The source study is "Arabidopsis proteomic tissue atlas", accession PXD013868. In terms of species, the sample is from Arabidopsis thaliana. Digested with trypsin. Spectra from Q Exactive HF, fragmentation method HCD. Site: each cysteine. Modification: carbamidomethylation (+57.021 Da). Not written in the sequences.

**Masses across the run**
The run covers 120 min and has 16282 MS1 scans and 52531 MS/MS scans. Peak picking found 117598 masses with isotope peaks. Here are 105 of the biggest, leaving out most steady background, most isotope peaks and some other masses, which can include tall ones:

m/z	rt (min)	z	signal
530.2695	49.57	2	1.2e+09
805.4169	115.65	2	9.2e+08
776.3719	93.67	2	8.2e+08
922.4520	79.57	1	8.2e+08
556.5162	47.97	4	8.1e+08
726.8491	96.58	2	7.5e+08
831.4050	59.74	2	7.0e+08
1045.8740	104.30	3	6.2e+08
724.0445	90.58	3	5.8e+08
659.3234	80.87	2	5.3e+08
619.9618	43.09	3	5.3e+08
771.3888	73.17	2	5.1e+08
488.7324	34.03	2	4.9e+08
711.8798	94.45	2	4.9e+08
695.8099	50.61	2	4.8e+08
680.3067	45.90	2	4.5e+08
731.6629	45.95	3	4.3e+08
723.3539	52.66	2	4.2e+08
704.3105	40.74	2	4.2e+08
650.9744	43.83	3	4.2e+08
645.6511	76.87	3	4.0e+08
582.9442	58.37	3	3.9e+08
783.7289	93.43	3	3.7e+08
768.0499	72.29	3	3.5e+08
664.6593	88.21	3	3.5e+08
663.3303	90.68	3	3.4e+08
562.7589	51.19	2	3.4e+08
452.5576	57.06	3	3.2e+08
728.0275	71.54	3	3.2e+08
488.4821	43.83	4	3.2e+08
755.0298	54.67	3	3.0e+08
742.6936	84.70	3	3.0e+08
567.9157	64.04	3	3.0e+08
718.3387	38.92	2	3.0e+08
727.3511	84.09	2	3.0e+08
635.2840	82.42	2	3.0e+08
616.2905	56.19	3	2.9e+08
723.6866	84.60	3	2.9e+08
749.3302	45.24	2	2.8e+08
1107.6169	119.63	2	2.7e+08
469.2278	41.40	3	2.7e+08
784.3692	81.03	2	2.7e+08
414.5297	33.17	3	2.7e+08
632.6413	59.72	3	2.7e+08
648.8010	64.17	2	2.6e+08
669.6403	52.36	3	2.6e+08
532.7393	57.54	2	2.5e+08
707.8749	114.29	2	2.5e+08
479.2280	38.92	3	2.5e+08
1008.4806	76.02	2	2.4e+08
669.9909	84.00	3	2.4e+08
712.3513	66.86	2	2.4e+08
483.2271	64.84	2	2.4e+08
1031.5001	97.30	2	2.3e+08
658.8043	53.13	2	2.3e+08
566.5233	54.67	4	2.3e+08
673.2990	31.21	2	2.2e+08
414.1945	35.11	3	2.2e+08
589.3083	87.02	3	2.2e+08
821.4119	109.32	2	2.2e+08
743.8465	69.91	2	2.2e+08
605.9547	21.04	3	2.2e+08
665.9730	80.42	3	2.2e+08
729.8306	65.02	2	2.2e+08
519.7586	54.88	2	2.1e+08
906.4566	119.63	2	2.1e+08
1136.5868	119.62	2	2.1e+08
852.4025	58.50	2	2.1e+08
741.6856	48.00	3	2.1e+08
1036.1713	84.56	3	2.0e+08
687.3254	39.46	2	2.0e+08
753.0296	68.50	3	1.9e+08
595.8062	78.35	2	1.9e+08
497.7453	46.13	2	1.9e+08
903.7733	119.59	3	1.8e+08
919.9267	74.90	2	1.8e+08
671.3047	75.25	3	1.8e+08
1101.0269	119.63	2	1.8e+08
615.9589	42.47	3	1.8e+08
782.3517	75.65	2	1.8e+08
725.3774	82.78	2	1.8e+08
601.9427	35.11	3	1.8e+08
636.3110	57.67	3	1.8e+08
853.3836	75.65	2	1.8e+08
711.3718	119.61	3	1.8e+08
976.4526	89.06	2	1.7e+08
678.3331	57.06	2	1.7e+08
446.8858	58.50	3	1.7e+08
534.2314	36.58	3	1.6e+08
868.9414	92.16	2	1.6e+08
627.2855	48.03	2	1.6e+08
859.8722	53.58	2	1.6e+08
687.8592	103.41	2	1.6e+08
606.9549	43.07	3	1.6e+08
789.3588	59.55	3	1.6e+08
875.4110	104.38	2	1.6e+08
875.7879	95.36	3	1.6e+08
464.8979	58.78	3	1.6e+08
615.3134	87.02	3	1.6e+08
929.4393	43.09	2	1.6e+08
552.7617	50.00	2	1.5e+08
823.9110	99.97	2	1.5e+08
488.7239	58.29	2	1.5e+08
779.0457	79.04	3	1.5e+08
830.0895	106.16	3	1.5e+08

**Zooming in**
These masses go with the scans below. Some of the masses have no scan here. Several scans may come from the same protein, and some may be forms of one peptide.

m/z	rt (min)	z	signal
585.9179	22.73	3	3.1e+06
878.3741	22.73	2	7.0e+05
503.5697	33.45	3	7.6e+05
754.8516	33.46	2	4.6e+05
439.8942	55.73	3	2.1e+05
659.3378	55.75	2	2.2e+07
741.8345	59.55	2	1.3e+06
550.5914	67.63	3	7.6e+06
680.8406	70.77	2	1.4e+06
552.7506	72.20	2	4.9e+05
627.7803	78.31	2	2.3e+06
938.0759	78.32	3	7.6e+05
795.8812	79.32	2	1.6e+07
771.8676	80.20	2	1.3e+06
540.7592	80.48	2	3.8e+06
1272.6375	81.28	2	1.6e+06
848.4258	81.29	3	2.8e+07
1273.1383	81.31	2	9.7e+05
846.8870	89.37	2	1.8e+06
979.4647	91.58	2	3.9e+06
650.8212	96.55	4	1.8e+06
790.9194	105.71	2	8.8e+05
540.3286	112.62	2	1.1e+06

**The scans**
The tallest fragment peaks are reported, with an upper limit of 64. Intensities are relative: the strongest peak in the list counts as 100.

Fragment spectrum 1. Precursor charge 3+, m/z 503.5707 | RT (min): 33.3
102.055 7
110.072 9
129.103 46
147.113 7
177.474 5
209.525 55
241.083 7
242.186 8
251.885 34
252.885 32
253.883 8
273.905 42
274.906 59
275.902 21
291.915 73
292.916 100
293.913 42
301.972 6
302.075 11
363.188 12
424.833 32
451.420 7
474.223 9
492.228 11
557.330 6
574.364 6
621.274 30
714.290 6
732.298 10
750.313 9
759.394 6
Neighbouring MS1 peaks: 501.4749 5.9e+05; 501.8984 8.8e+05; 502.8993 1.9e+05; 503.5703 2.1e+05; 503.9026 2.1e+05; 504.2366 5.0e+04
Candidate: LKLSDSDEEESEK (secure)
From: DEAD-box ATP-dependent RNA helicase 7 (RH7, Q39189)
Assignments: 102.055: immonium E; 129.103: y1-H2O+; 147.113: y1+; 242.186: b2+; 363.188: y3+; 474.223: y4-H2O+; 492.228: y4+; 557.330: b5+; 621.274: y5+; 732.298: y6-H2O+; 750.313: y6+; 759.394: b7+

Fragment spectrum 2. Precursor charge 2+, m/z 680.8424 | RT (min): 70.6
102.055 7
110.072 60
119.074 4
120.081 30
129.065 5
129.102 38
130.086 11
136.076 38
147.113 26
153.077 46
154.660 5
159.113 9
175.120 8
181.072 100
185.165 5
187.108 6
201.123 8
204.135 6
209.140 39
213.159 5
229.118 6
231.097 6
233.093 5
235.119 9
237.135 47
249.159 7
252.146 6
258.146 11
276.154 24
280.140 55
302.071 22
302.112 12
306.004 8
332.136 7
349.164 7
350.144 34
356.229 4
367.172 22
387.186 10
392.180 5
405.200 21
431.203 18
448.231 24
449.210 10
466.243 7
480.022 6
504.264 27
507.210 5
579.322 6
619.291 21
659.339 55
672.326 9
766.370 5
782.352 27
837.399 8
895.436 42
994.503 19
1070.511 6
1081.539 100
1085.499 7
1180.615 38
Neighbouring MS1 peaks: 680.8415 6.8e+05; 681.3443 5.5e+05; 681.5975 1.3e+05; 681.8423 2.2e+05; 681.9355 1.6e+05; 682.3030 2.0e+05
Candidate: [Carbamyl]-HVSVLYDVEEK (probable)
From: Outer envelope pore protein 37, chloroplastic (OEP37, O80565)
Assignments: 102.055: immonium E; 110.072: immonium H; 129.102: y1-H2O+; 130.086: y1-NH3+; 136.076: immonium Y; 147.113: y1+; 153.077: a1+; 159.113: internal VS-CO; 181.072: b1+; 185.165: internal VL-CO; 187.108: internal VS; 201.123: internal VE-CO; 213.159: internal VL; 229.118: internal VE; 252.146: a2+; 258.146: y2-H2O+; 276.154: y2+; 280.140: b2+; 349.164: b3-H2O+; 367.172: b3+; 387.186: y3-H2O+; 392.180: internal LYD; 405.200: y3+; 448.231: y7++; 466.243: b4+; 504.264: y4+; 507.210: internal YDVE; 579.322: b5+; 619.291: y5+; 672.326: precursor-NH3++; 782.352: y6+; 895.436: y7+; 994.503: y8+; 1081.539: y9+; 1180.615: y10+

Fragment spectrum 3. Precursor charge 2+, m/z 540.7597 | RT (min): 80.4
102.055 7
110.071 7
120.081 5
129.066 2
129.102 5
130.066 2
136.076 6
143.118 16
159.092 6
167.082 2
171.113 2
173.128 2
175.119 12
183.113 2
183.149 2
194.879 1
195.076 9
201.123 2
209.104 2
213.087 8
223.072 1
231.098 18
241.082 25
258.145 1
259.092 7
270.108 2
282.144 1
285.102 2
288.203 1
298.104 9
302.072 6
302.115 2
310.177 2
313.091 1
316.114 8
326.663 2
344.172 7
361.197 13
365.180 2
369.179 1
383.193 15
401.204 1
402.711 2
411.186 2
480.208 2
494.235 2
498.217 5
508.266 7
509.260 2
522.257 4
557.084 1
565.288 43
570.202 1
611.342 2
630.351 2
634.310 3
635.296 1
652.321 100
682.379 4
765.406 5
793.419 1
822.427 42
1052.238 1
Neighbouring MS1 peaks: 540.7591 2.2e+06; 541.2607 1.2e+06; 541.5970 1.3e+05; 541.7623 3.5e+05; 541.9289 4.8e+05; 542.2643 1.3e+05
Candidate: EEGLSGFWR (secure)
From: Mitochondrial thiamine diphosphate carrier 1 (At3g21390, Q8RXZ9)
Assignments: 102.055: a1+; 120.081: immonium F; 143.118: internal GL-CO; 159.092: immonium W; 171.113: internal GL; 173.128: internal LS-CO; 175.119: y1+; 183.113: internal LS-H2O; 201.123: internal LS; 231.098: a2+; 241.082: b2-H2O+; 258.145: internal GLS; 259.092: b2+; 298.104: b3-H2O+; 316.114: b3+; 326.663: y5++; 344.172: y2-NH3+; 361.197: y2+; 402.711: y7-H2O++; 411.186: b4-H2O+; 498.217: b5-H2O+; 508.266: y3+; 565.288: y4+; 634.310: y5-H2O+; 635.296: y5-NH3+; 652.321: y5+; 765.406: y6+; 822.427: y7+

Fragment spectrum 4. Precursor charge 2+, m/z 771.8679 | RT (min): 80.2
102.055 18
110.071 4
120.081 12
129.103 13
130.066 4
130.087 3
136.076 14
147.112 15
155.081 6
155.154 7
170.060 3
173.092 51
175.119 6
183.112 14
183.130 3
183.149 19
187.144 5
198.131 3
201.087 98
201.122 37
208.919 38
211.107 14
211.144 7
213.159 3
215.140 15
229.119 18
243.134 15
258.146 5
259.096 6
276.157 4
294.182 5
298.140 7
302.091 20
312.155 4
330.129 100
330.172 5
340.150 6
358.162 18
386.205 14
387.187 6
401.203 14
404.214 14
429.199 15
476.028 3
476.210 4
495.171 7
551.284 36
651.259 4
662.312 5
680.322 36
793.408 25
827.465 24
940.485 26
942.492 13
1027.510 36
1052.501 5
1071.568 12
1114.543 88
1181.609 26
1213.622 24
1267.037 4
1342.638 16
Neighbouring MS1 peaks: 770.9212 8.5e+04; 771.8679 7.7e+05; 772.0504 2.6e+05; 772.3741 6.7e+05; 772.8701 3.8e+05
Candidate: AEEVSSFIEFQEK (secure)
From: Protein SUPPRESSOR OF GENE SILENCING 3 (SGS3, Q9LDX1)
Assignments: 102.055: immonium E; 120.081: immonium F; 129.103: y1-H2O+; 130.087: y1-NH3+; 147.112: y1+; 173.092: a2+; 201.087: b2+; 201.122: internal EV-CO; 211.107: internal EV-H2O; 215.140: internal IE-CO; 229.119: internal EV; 243.134: internal IE; 258.146: y2-H2O+; 276.157: y2+; 330.129: b3+; 340.150: internal EEV-H2O; 358.162: internal EEV; 386.205: y3-H2O+; 387.187: y3-NH3+; 401.203: a4+; 404.214: y3+; 429.199: b4+; 551.284: y4+; 662.312: y5-H2O+; 680.322: y5+; 793.408: y6+; 940.485: y7+; 1027.510: y8+; 1114.543: y9+; 1213.622: y10+; 1342.638: y11+

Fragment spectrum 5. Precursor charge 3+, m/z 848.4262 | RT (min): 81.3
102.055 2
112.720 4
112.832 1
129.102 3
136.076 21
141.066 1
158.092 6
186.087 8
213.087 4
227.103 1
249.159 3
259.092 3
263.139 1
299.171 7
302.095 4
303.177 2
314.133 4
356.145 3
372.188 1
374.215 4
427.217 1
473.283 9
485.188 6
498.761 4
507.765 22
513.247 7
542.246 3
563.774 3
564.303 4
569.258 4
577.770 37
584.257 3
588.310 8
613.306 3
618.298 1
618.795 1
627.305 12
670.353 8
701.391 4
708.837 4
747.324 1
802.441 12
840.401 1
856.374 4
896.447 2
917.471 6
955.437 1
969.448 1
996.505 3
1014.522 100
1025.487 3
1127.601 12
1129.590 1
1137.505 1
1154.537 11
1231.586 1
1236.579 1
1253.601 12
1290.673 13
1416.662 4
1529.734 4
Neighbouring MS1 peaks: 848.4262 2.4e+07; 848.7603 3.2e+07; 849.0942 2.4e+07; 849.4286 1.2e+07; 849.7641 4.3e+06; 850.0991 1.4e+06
Candidate: NALKNEPEEEVYLPDTIDVAGAR (secure)
From: Ras-related protein RABG3c (RABG3C, Q9LW76)
Assignments: 102.055: immonium E; 136.076: immonium Y; 158.092: a2+; 186.087: b2+; 213.087: internal PD; 227.103: internal EP; 259.092: internal EE; 263.139: internal VY; 299.171: b3+; 303.177: y3+; 314.133: internal PDT; 356.145: internal EPE; 372.188: internal KNE; 374.215: y4+; 427.217: internal LPDT; 473.283: y5+; 485.188: internal EPEE; 498.761: y10-H2O++; 507.765: y10++; 513.247: b9++; 542.246: internal PDTID; 564.303: y11++; 569.258: b10-NH3++; 577.770: b10++; 584.257: internal PEEEV; 588.310: y6+; 618.298: b11-H2O++; 618.795: b11-NH3++; 627.305: b11++; 670.353: b6+; 701.391: y7+; 708.837: b12++; 747.324: internal PEEEVY; 802.441: y8+; 896.447: b8+; 917.471: y9+; 996.505: y10-H2O+; 1014.522: y10+; 1025.487: b9+; 1127.601: y11+; 1137.505: b10-NH3+; 1154.537: b10+; 1236.579: b11-NH3+; 1253.601: b11+; 1290.673: y12+; 1416.662: b12+

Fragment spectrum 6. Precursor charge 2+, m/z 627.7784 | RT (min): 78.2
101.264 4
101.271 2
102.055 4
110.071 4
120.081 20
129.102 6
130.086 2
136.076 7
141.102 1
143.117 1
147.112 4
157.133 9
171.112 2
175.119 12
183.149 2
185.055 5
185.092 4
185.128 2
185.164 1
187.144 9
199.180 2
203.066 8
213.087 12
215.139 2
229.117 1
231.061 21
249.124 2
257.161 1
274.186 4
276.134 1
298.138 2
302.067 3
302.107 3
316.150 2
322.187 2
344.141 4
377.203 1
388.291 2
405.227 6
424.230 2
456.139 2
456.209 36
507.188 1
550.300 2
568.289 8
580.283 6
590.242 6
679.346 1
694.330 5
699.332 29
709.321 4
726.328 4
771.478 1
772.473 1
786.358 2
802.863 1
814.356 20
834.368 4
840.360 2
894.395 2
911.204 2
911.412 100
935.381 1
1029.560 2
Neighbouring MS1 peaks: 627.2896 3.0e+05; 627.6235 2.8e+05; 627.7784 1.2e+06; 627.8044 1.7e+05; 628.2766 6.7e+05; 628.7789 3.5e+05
Candidate: DDIPDMYMVR (secure)
From: DNA replication complex GINS protein PSF2 (GINS2, Q9C7A8)
Assignments: 136.076: immonium Y; 175.119: y1+; 185.092: internal PD-CO; 203.066: a2+; 213.087: internal PD; 229.117: internal DI; 231.061: b2+; 257.161: y2-NH3+; 274.186: y2+; 316.150: a3+; 344.141: b3+; 405.227: y3+; 456.209: y7++; 507.188: internal PDMY; 568.289: y4+; 699.332: y5+; 814.356: y6+; 911.412: y7+

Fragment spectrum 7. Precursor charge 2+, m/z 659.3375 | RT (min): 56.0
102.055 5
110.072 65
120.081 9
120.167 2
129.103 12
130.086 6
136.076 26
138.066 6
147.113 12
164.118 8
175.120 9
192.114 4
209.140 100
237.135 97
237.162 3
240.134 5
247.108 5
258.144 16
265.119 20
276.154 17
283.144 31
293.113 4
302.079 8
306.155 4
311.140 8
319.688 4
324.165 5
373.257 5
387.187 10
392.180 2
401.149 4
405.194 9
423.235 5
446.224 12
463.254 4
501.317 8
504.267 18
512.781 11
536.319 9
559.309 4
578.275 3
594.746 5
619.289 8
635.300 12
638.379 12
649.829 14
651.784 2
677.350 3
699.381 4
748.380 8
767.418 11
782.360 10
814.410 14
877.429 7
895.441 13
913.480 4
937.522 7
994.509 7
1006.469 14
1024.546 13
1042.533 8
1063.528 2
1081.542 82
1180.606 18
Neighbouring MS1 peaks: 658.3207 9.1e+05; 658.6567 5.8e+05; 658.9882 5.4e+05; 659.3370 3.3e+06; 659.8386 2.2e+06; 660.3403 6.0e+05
Against scan 2, this peptide measures about 43.01 Da lighter. The peaks in common include that scan's y3+, y4+, y5+, y6+, y7+, y8+, y9+ and y10+. Moved by the same mass: that scan's b2+ to 237.135, b3+ to 324.165, b4+ to 423.235, b5+ to 536.319.
Candidate: HVSVLYDVEEK (secure)
From: Outer envelope pore protein 37, chloroplastic (OEP37, O80565)
Assignments: 102.055: immonium E; 110.072: immonium H; 129.103: y1-H2O+; 130.086: y1-NH3+; 136.076: immonium Y; 147.113: y1+; 209.140: a2+; 237.135: b2+; 258.144: y2-H2O+; 276.154: y2+; 306.155: b3-H2O+; 324.165: b3+; 387.187: y3-H2O+; 392.180: internal LYD; 405.194: y3+; 423.235: b4+; 463.254: internal SVLY; 504.267: y4+; 536.319: b5+; 619.289: y5+; 699.381: b6+; 782.360: y6+; 814.410: b7+; 877.429: y7-H2O+; 895.441: y7+; 913.480: b8+; 994.509: y8+; 1063.528: y9-H2O+; 1081.542: y9+; 1180.606: y10+

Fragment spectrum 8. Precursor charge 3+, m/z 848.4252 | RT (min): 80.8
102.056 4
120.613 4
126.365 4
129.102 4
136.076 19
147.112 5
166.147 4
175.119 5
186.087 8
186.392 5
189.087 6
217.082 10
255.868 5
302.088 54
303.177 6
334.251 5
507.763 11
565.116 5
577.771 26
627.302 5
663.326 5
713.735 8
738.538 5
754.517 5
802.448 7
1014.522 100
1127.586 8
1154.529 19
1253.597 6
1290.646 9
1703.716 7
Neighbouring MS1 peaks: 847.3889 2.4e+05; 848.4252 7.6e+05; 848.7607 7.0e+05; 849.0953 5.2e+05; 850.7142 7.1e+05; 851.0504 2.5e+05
Same precursor as scan 5. The peaks in common include that scan's b10+, b10++, b11+, b11++, y3+, y8+, y10+ and y10++.
Candidate: NALKNEPEEEVYLPDTIDVAGAR (probable)
From: Ras-related protein RABG3c (RABG3C, Q9LW76)
Assignments: 102.056: immonium E; 136.076: immonium Y; 175.119: y1+; 186.087: b2+; 189.087: internal DT-CO; 217.082: internal DT; 303.177: y3+; 507.763: y10++; 577.771: b10++; 627.302: b11++; 802.448: y8+; 1014.522: y10+; 1154.529: b10+; 1253.597: b11+

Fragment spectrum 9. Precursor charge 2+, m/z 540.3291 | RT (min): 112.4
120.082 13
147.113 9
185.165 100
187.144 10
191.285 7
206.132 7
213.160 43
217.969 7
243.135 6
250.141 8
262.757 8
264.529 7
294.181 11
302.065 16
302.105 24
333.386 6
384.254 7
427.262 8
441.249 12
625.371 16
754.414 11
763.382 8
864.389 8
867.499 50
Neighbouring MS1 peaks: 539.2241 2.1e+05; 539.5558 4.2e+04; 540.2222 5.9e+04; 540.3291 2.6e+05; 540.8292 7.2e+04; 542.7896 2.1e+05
Candidate: LVLEALFFK (secure)
From: BTB/POZ domain-containing protein POB1 (POB1, Q9FPW6)
Assignments: 120.082: immonium F; 147.113: y1+; 185.165: a2+; 213.160: b2+; 243.135: internal LE; 294.181: y2+; 441.249: y3+; 625.371: y5+; 754.414: y6+; 867.499: y7+

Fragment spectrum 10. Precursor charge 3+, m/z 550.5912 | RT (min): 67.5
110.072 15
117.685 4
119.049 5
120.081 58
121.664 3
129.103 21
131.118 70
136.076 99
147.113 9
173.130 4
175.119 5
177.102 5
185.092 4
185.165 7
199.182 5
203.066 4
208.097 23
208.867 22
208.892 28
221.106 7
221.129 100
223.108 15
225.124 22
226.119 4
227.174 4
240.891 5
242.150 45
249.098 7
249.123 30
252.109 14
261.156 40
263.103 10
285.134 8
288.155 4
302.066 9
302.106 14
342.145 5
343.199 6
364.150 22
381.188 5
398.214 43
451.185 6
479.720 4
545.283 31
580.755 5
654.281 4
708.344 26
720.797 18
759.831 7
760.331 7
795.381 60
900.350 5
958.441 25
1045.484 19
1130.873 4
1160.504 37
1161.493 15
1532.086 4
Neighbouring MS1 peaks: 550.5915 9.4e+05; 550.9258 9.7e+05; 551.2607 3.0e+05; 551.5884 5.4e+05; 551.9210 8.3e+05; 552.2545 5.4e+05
Candidate: LQTFDSYSYFHNK (secure)
From: Polygalacturonase inhibitor 1 (PGIP1, Q9M5J9)
Assignments: 110.072: immonium H; 120.081: immonium F; 129.103: y1-H2O+; 136.076: immonium Y; 147.113: y1+; 203.066: internal DS; 221.129: internal TF-CO; 225.124: b2-NH3+; 242.150: b2+; 249.123: internal TF; 252.109: internal HN; 261.156: y2+; 263.103: internal FD; 285.134: internal FH; 343.199: b3+; 364.150: internal TFD; 381.188: y3-NH3+; 398.214: y3+; 451.185: internal TFDS; 479.720: y7++; 545.283: y4+; 580.755: y9++; 654.281: y10++; 708.344: y5+; 759.831: y12-H2O++; 760.331: y12-NH3++; 795.381: y6+; 958.441: y7+; 1045.484: y8+; 1160.504: y9+

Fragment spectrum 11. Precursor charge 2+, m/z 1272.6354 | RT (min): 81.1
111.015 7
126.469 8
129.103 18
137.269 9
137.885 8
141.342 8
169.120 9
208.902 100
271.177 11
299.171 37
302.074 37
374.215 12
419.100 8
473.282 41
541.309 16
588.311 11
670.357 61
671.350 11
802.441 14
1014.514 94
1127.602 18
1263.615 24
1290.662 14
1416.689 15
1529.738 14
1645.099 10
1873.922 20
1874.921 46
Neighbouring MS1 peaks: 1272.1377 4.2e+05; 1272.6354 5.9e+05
Candidate: NALKNEPEEEVYLPDTIDVAGAR with an M+1 precursor (probable)
From: Ras-related protein RABG3c (RABG3C, Q9LW76)
Assignments: 271.177: a3+; 299.171: b3+; 374.215: y4+; 473.282: y5+; 541.309: b5+; 588.311: y6+; 670.357: b6+; 802.441: y8+; 1014.514: y10+; 1127.602: y11+; 1263.615: precursor-NH3++; 1290.662: y12+; 1416.689: b12+; 1529.738: b13+; 1873.922: y17+; 1874.921: y17+ M+1

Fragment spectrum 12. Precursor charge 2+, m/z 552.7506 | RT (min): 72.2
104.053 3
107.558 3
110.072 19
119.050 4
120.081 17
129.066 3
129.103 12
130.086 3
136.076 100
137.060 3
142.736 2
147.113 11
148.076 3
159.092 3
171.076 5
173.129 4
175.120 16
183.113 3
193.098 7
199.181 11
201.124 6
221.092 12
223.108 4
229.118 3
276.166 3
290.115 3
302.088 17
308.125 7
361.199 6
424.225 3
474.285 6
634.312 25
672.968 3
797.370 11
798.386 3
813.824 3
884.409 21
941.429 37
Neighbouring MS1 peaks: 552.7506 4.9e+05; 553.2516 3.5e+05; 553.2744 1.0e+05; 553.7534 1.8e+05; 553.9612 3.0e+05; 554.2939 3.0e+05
Candidate: YGSYCLWR (secure)
From: Probable galacturonosyltransferase 7 (GAUT7, Q9ZVI7)
Assignments: 136.076: immonium Y; 159.092: immonium W; 175.120: y1+; 193.098: a2+; 221.092: b2+; 290.115: b3-H2O+; 308.125: b3+; 361.199: y2+; 474.285: y3+; 634.312: y4+; 797.370: y5+; 884.409: y6+; 941.429: y7+

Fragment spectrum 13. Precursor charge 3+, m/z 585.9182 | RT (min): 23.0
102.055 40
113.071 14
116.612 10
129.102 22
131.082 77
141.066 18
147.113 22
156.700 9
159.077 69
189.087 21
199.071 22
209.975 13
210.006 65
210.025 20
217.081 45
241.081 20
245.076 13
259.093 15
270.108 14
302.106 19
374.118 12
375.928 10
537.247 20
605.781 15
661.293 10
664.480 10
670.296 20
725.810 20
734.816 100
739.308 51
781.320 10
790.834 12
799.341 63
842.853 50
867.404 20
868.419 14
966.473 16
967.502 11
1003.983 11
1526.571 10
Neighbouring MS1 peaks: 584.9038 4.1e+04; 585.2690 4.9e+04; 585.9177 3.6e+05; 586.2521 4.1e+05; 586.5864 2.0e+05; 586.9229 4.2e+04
Candidate: ASEEEDEVKSDSSSEK (secure)
From: DEAD-box ATP-dependent RNA helicase 7 (RH7, Q39189)
Assignments: 102.055: immonium E; 129.102: y1-H2O+; 131.082: a2+; 141.066: b2-H2O+; 147.113: y1+; 159.077: b2+; 189.087: internal SE-CO; 199.071: internal SE-H2O; 217.081: internal SE; 241.081: internal EE-H2O; 245.076: internal ED; 259.093: internal EE; 270.108: b3-H2O+; 374.118: internal EED; 537.247: y5+; 605.781: y11++; 661.293: y12-H2O++; 670.296: y12++; 725.810: y13-H2O++; 734.816: y13++; 739.308: y7+; 790.834: y14-NH3++; 799.341: y14++; 842.853: y15++; 867.404: y8+; 966.473: y9+

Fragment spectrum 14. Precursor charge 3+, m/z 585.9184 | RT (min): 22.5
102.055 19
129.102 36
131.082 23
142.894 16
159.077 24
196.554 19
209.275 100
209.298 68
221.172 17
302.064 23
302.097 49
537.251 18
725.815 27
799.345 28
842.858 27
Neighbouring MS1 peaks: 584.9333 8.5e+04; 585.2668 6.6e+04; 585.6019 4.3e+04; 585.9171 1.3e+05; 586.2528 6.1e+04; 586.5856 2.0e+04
The same precursor as scan 13. Shared peaks include that scan's b2+, y5+, y14++ and y15++.
Candidate: ASEEEDEVKSDSSSEK (uncertain)
From: DEAD-box ATP-dependent RNA helicase 7 (RH7, Q39189), if the peptide is right
Assignments: 102.055: immonium E; 129.102: y1-H2O+; 131.082: a2+; 159.077: b2+; 537.251: y5+; 725.815: y13-H2O++; 799.345: y14++; 842.858: y15++

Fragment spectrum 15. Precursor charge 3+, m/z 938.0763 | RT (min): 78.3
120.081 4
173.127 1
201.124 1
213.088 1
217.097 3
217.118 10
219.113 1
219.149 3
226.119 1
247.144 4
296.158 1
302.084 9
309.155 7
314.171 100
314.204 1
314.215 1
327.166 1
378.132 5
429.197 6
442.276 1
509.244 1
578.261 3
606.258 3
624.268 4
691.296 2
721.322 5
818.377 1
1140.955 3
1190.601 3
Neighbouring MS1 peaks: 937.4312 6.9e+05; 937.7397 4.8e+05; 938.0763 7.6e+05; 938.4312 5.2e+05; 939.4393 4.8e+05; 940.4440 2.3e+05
Candidate: unknown

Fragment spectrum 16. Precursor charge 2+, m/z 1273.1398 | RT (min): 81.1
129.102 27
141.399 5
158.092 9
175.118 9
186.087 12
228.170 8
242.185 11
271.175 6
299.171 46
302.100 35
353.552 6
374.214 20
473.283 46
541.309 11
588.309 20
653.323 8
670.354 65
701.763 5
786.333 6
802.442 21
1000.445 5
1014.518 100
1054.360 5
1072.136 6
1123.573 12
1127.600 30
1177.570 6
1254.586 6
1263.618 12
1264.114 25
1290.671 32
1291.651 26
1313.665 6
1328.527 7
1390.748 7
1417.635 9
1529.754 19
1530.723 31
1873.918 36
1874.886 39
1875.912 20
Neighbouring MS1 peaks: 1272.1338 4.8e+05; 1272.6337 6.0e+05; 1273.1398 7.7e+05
Candidate: NALKNEPEEEVYLPDTIDVAGAR with an M+2 precursor (secure)
From: Ras-related protein RABG3c (RABG3C, Q9LW76)
Assignments: 158.092: a2+; 175.118: y1+; 186.087: b2+; 242.185: internal LK; 271.175: a3+; 299.171: b3+; 374.214: y4+; 473.283: y5+; 541.309: b5+; 588.309: y6+; 653.323: b6-NH3+; 670.354: b6+; 802.442: y8+; 1014.518: y10+; 1127.600: y11+; 1263.618: precursor-NH3++; 1264.114: precursor-NH3++ M+1; 1290.671: y12+; 1529.754: b13+; 1873.918: y17+

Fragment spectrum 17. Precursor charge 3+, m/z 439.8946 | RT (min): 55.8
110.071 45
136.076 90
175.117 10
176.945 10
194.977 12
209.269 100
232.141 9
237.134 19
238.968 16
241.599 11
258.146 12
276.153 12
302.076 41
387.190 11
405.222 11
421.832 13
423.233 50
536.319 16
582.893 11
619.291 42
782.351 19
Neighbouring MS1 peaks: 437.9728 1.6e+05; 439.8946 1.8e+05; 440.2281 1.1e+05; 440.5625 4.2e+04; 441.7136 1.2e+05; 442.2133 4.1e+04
Same neutral mass as scan 7, in a different charge state and at about the same time. The peaks in common include that scan's b2+, b4+, b5+, y2+, y5+ and y6+.
Candidate: HVSVLYDVEEK (secure)
From: Outer envelope pore protein 37, chloroplastic (OEP37, O80565)
Assignments: 110.071: immonium H; 136.076: immonium Y; 237.134: b2+; 258.146: y2-H2O+; 276.153: y2+; 387.190: y3-H2O+; 405.222: b4-H2O+; 423.233: b4+; 536.319: b5+; 619.291: y5+; 782.351: y6+

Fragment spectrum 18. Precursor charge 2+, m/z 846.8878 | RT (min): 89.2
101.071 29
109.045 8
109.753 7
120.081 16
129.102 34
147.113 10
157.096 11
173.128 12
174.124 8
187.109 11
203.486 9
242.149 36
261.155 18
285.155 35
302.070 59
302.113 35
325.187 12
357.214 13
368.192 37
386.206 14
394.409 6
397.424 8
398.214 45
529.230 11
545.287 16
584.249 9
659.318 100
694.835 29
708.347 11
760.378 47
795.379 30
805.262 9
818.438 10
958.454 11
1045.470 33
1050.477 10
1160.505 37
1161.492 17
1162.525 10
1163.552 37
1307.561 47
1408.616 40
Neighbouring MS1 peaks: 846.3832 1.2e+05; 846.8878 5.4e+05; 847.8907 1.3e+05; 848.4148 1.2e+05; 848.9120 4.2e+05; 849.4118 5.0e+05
Against scan 10, the neutral mass is about 43.01 Da heavier. Shared peaks include scan 10's y2+, y3+, y4+, y5+, y6+, y7+, y8+ and y9+. Shifted by that mass: scan 10's b2+ to 285.155, b3+ to 386.206.
Candidate: [Carbamyl]-LQTFDSYSYFHNK (probable)
From: Polygalacturonase inhibitor 1 (PGIP1, Q9M5J9)
Assignments: 101.071: immonium Q; 120.081: immonium F; 129.102: a1+; 147.113: y1+; 157.096: b1+; 261.155: y2+; 285.155: b2+; 368.192: b3-H2O+; 386.206: b3+; 398.214: y3+; 545.287: y4+; 708.347: y5+; 795.379: y6+; 958.454: y7+; 1045.470: y8+; 1160.505: y9+; 1307.561: y10+; 1408.616: y11+

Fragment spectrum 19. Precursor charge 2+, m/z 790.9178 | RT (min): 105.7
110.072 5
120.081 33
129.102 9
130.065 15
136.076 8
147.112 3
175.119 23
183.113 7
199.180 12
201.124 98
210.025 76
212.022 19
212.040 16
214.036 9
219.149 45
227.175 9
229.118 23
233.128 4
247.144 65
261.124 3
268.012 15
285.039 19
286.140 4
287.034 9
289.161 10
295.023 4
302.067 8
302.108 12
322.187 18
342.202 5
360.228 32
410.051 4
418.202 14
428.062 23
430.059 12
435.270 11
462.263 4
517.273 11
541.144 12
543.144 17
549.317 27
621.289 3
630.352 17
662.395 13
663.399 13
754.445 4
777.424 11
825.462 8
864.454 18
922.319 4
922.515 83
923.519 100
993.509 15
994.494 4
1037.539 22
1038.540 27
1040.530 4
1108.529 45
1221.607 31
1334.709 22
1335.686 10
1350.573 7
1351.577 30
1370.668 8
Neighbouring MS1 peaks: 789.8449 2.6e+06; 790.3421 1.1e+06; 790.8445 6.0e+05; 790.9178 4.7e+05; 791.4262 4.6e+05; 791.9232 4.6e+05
Candidate: FVLLDESFLVENR (secure)
From: Protein REDUCED WALL ACETYLATION 2 (RWA2, Q0WW17)
Assignments: 120.081: immonium F; 175.119: y1+; 219.149: a2+; 247.144: b2+; 289.161: y2+; 342.202: internal LLD; 360.228: b3+; 418.202: y3+; 517.273: y4+; 630.352: y5+; 777.424: y6+; 864.454: y7+; 993.509: y8+; 1108.529: y9+; 1221.607: y10+; 1334.709: y11+

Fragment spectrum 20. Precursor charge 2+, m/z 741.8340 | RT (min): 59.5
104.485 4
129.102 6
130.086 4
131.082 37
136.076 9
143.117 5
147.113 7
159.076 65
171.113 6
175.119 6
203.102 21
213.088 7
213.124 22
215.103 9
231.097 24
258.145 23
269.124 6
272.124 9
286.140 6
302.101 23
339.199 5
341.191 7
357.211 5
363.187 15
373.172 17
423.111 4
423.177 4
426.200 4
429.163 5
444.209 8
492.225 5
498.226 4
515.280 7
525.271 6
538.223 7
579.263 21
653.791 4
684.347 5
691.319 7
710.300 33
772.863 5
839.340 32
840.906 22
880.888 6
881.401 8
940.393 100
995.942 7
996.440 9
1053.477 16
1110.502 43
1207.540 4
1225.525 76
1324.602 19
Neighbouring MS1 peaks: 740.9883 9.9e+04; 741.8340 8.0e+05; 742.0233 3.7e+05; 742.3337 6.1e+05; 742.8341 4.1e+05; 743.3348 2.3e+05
Candidate: SAVDGLTEMSESEK (secure)
From: UTP--glucose-1-phosphate uridylyltransferase 2 (UGP2, Q9M9P3)
Assignments: 129.102: y1-H2O+; 130.086: y1-NH3+; 131.082: a2+; 143.117: internal AV-CO; 147.113: y1+; 159.076: b2+; 171.113: internal AV; 203.102: internal TE-CO; 213.088: internal TE-H2O; 215.103: internal VD; 231.097: internal TE; 258.145: b3+; 272.124: internal VDG; 286.140: internal AVD; 363.187: y3+; 373.172: b4+; 492.225: y4+; 525.271: b6-H2O+; 579.263: y5+; 653.791: y12-H2O++; 710.300: y6+; 839.340: y7+; 940.393: y8+; 1053.477: y9+; 1110.502: y10+; 1225.525: y11+; 1324.602: y12+

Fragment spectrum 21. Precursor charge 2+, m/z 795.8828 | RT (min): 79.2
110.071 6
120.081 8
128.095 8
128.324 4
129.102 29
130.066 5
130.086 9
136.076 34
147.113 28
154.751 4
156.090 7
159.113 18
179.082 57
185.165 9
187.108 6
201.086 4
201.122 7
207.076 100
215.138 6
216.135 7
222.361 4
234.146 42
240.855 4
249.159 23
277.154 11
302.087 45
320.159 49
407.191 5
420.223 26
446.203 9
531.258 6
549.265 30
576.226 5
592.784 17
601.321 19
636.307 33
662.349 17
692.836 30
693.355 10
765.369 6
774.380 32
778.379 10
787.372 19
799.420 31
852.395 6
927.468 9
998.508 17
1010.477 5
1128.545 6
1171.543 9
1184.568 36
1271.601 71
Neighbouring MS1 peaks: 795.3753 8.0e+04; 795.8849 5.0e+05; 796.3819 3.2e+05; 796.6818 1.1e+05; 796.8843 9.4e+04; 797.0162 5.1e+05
Candidate: [Carbamyl]-YLSGEAQHIEWSK (probable)
From: UTP--glucose-1-phosphate uridylyltransferase 2 (UGP2, Q9M9P3) (or a close relative)
Assignments: 110.071: immonium H; 129.102: y1-H2O+; 130.086: y1-NH3+; 136.076: immonium Y; 147.113: y1+; 179.082: a1+; 201.086: internal EA; 201.122: internal LS; 207.076: b1+; 216.135: y2-H2O+; 234.146: y2+; 320.159: b2+; 407.191: b3+; 420.223: y3+; 446.203: b4-H2O+; 531.258: y4-H2O+; 549.265: y4+; 592.784: y10++; 636.307: y11++; 662.349: y5+; 692.836: y12++; 787.372: precursor-NH3++; 799.420: y6+; 927.468: y7+; 998.508: y8+; 1171.543: b10+; 1184.568: y10+; 1271.601: y11+

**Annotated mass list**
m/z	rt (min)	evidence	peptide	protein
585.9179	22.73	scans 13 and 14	ASEEEDEVKSDSSSEK	RH7
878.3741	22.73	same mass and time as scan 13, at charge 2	ASEEEDEVKSDSSSEK	RH7
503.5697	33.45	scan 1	LKLSDSDEEESEK	RH7
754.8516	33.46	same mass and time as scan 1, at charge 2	LKLSDSDEEESEK	RH7
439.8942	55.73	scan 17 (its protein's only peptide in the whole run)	HVSVLYDVEEK	OEP37 (rests on one peptide)
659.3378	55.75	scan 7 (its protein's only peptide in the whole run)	HVSVLYDVEEK	OEP37 (rests on one peptide)
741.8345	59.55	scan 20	SAVDGLTEMSESEK	UGP2
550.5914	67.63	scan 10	LQTFDSYSYFHNK	PGIP1
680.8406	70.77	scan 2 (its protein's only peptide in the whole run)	[Carbamyl]-HVSVLYDVEEK	OEP37 (rests on one peptide)
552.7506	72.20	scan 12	YGSYCLWR	GAUT7
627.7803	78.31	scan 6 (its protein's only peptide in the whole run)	DDIPDMYMVR	GINS2 (rests on one peptide)
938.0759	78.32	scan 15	unknown	-
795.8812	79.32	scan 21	[Carbamyl]-YLSGEAQHIEWSK	UGP2 (or a close relative)
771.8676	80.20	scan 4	AEEVSSFIEFQEK	SGS3
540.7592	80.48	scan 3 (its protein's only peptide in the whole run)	EEGLSGFWR	At3g21390 (rests on one peptide)
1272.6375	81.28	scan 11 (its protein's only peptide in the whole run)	NALKNEPEEEVYLPDTIDVAGAR with an M+1 precursor	RABG3C (rests on one peptide)
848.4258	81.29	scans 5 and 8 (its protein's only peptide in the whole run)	NALKNEPEEEVYLPDTIDVAGAR	RABG3C (rests on one peptide)
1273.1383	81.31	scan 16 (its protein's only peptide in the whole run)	NALKNEPEEEVYLPDTIDVAGAR with an M+2 precursor	RABG3C (rests on one peptide)
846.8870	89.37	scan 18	[Carbamyl]-LQTFDSYSYFHNK	PGIP1
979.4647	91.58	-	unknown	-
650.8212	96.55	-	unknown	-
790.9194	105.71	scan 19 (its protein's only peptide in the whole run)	FVLLDESFLVENR	RWA2 (rests on one peptide)
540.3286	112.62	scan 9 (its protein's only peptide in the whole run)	LVLEALFFK	POB1 (rests on one peptide)

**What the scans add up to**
- Scans 1 and 13: 2 peptides of DEAD-box ATP-dependent RNA helicase 7 (RH7, Q39189). These scans cover residues 37-49 and 61-76 of its 671 residues. Scan 14 may belong here too.
- Scans 20 and 21: 2 peptides of UTP--glucose-1-phosphate uridylyltransferase 2 (UGP2, Q9M9P3). These scans cover residues 13-26 and 36-48 of its 469 residues. 1 of the peptides could also come from a close relative.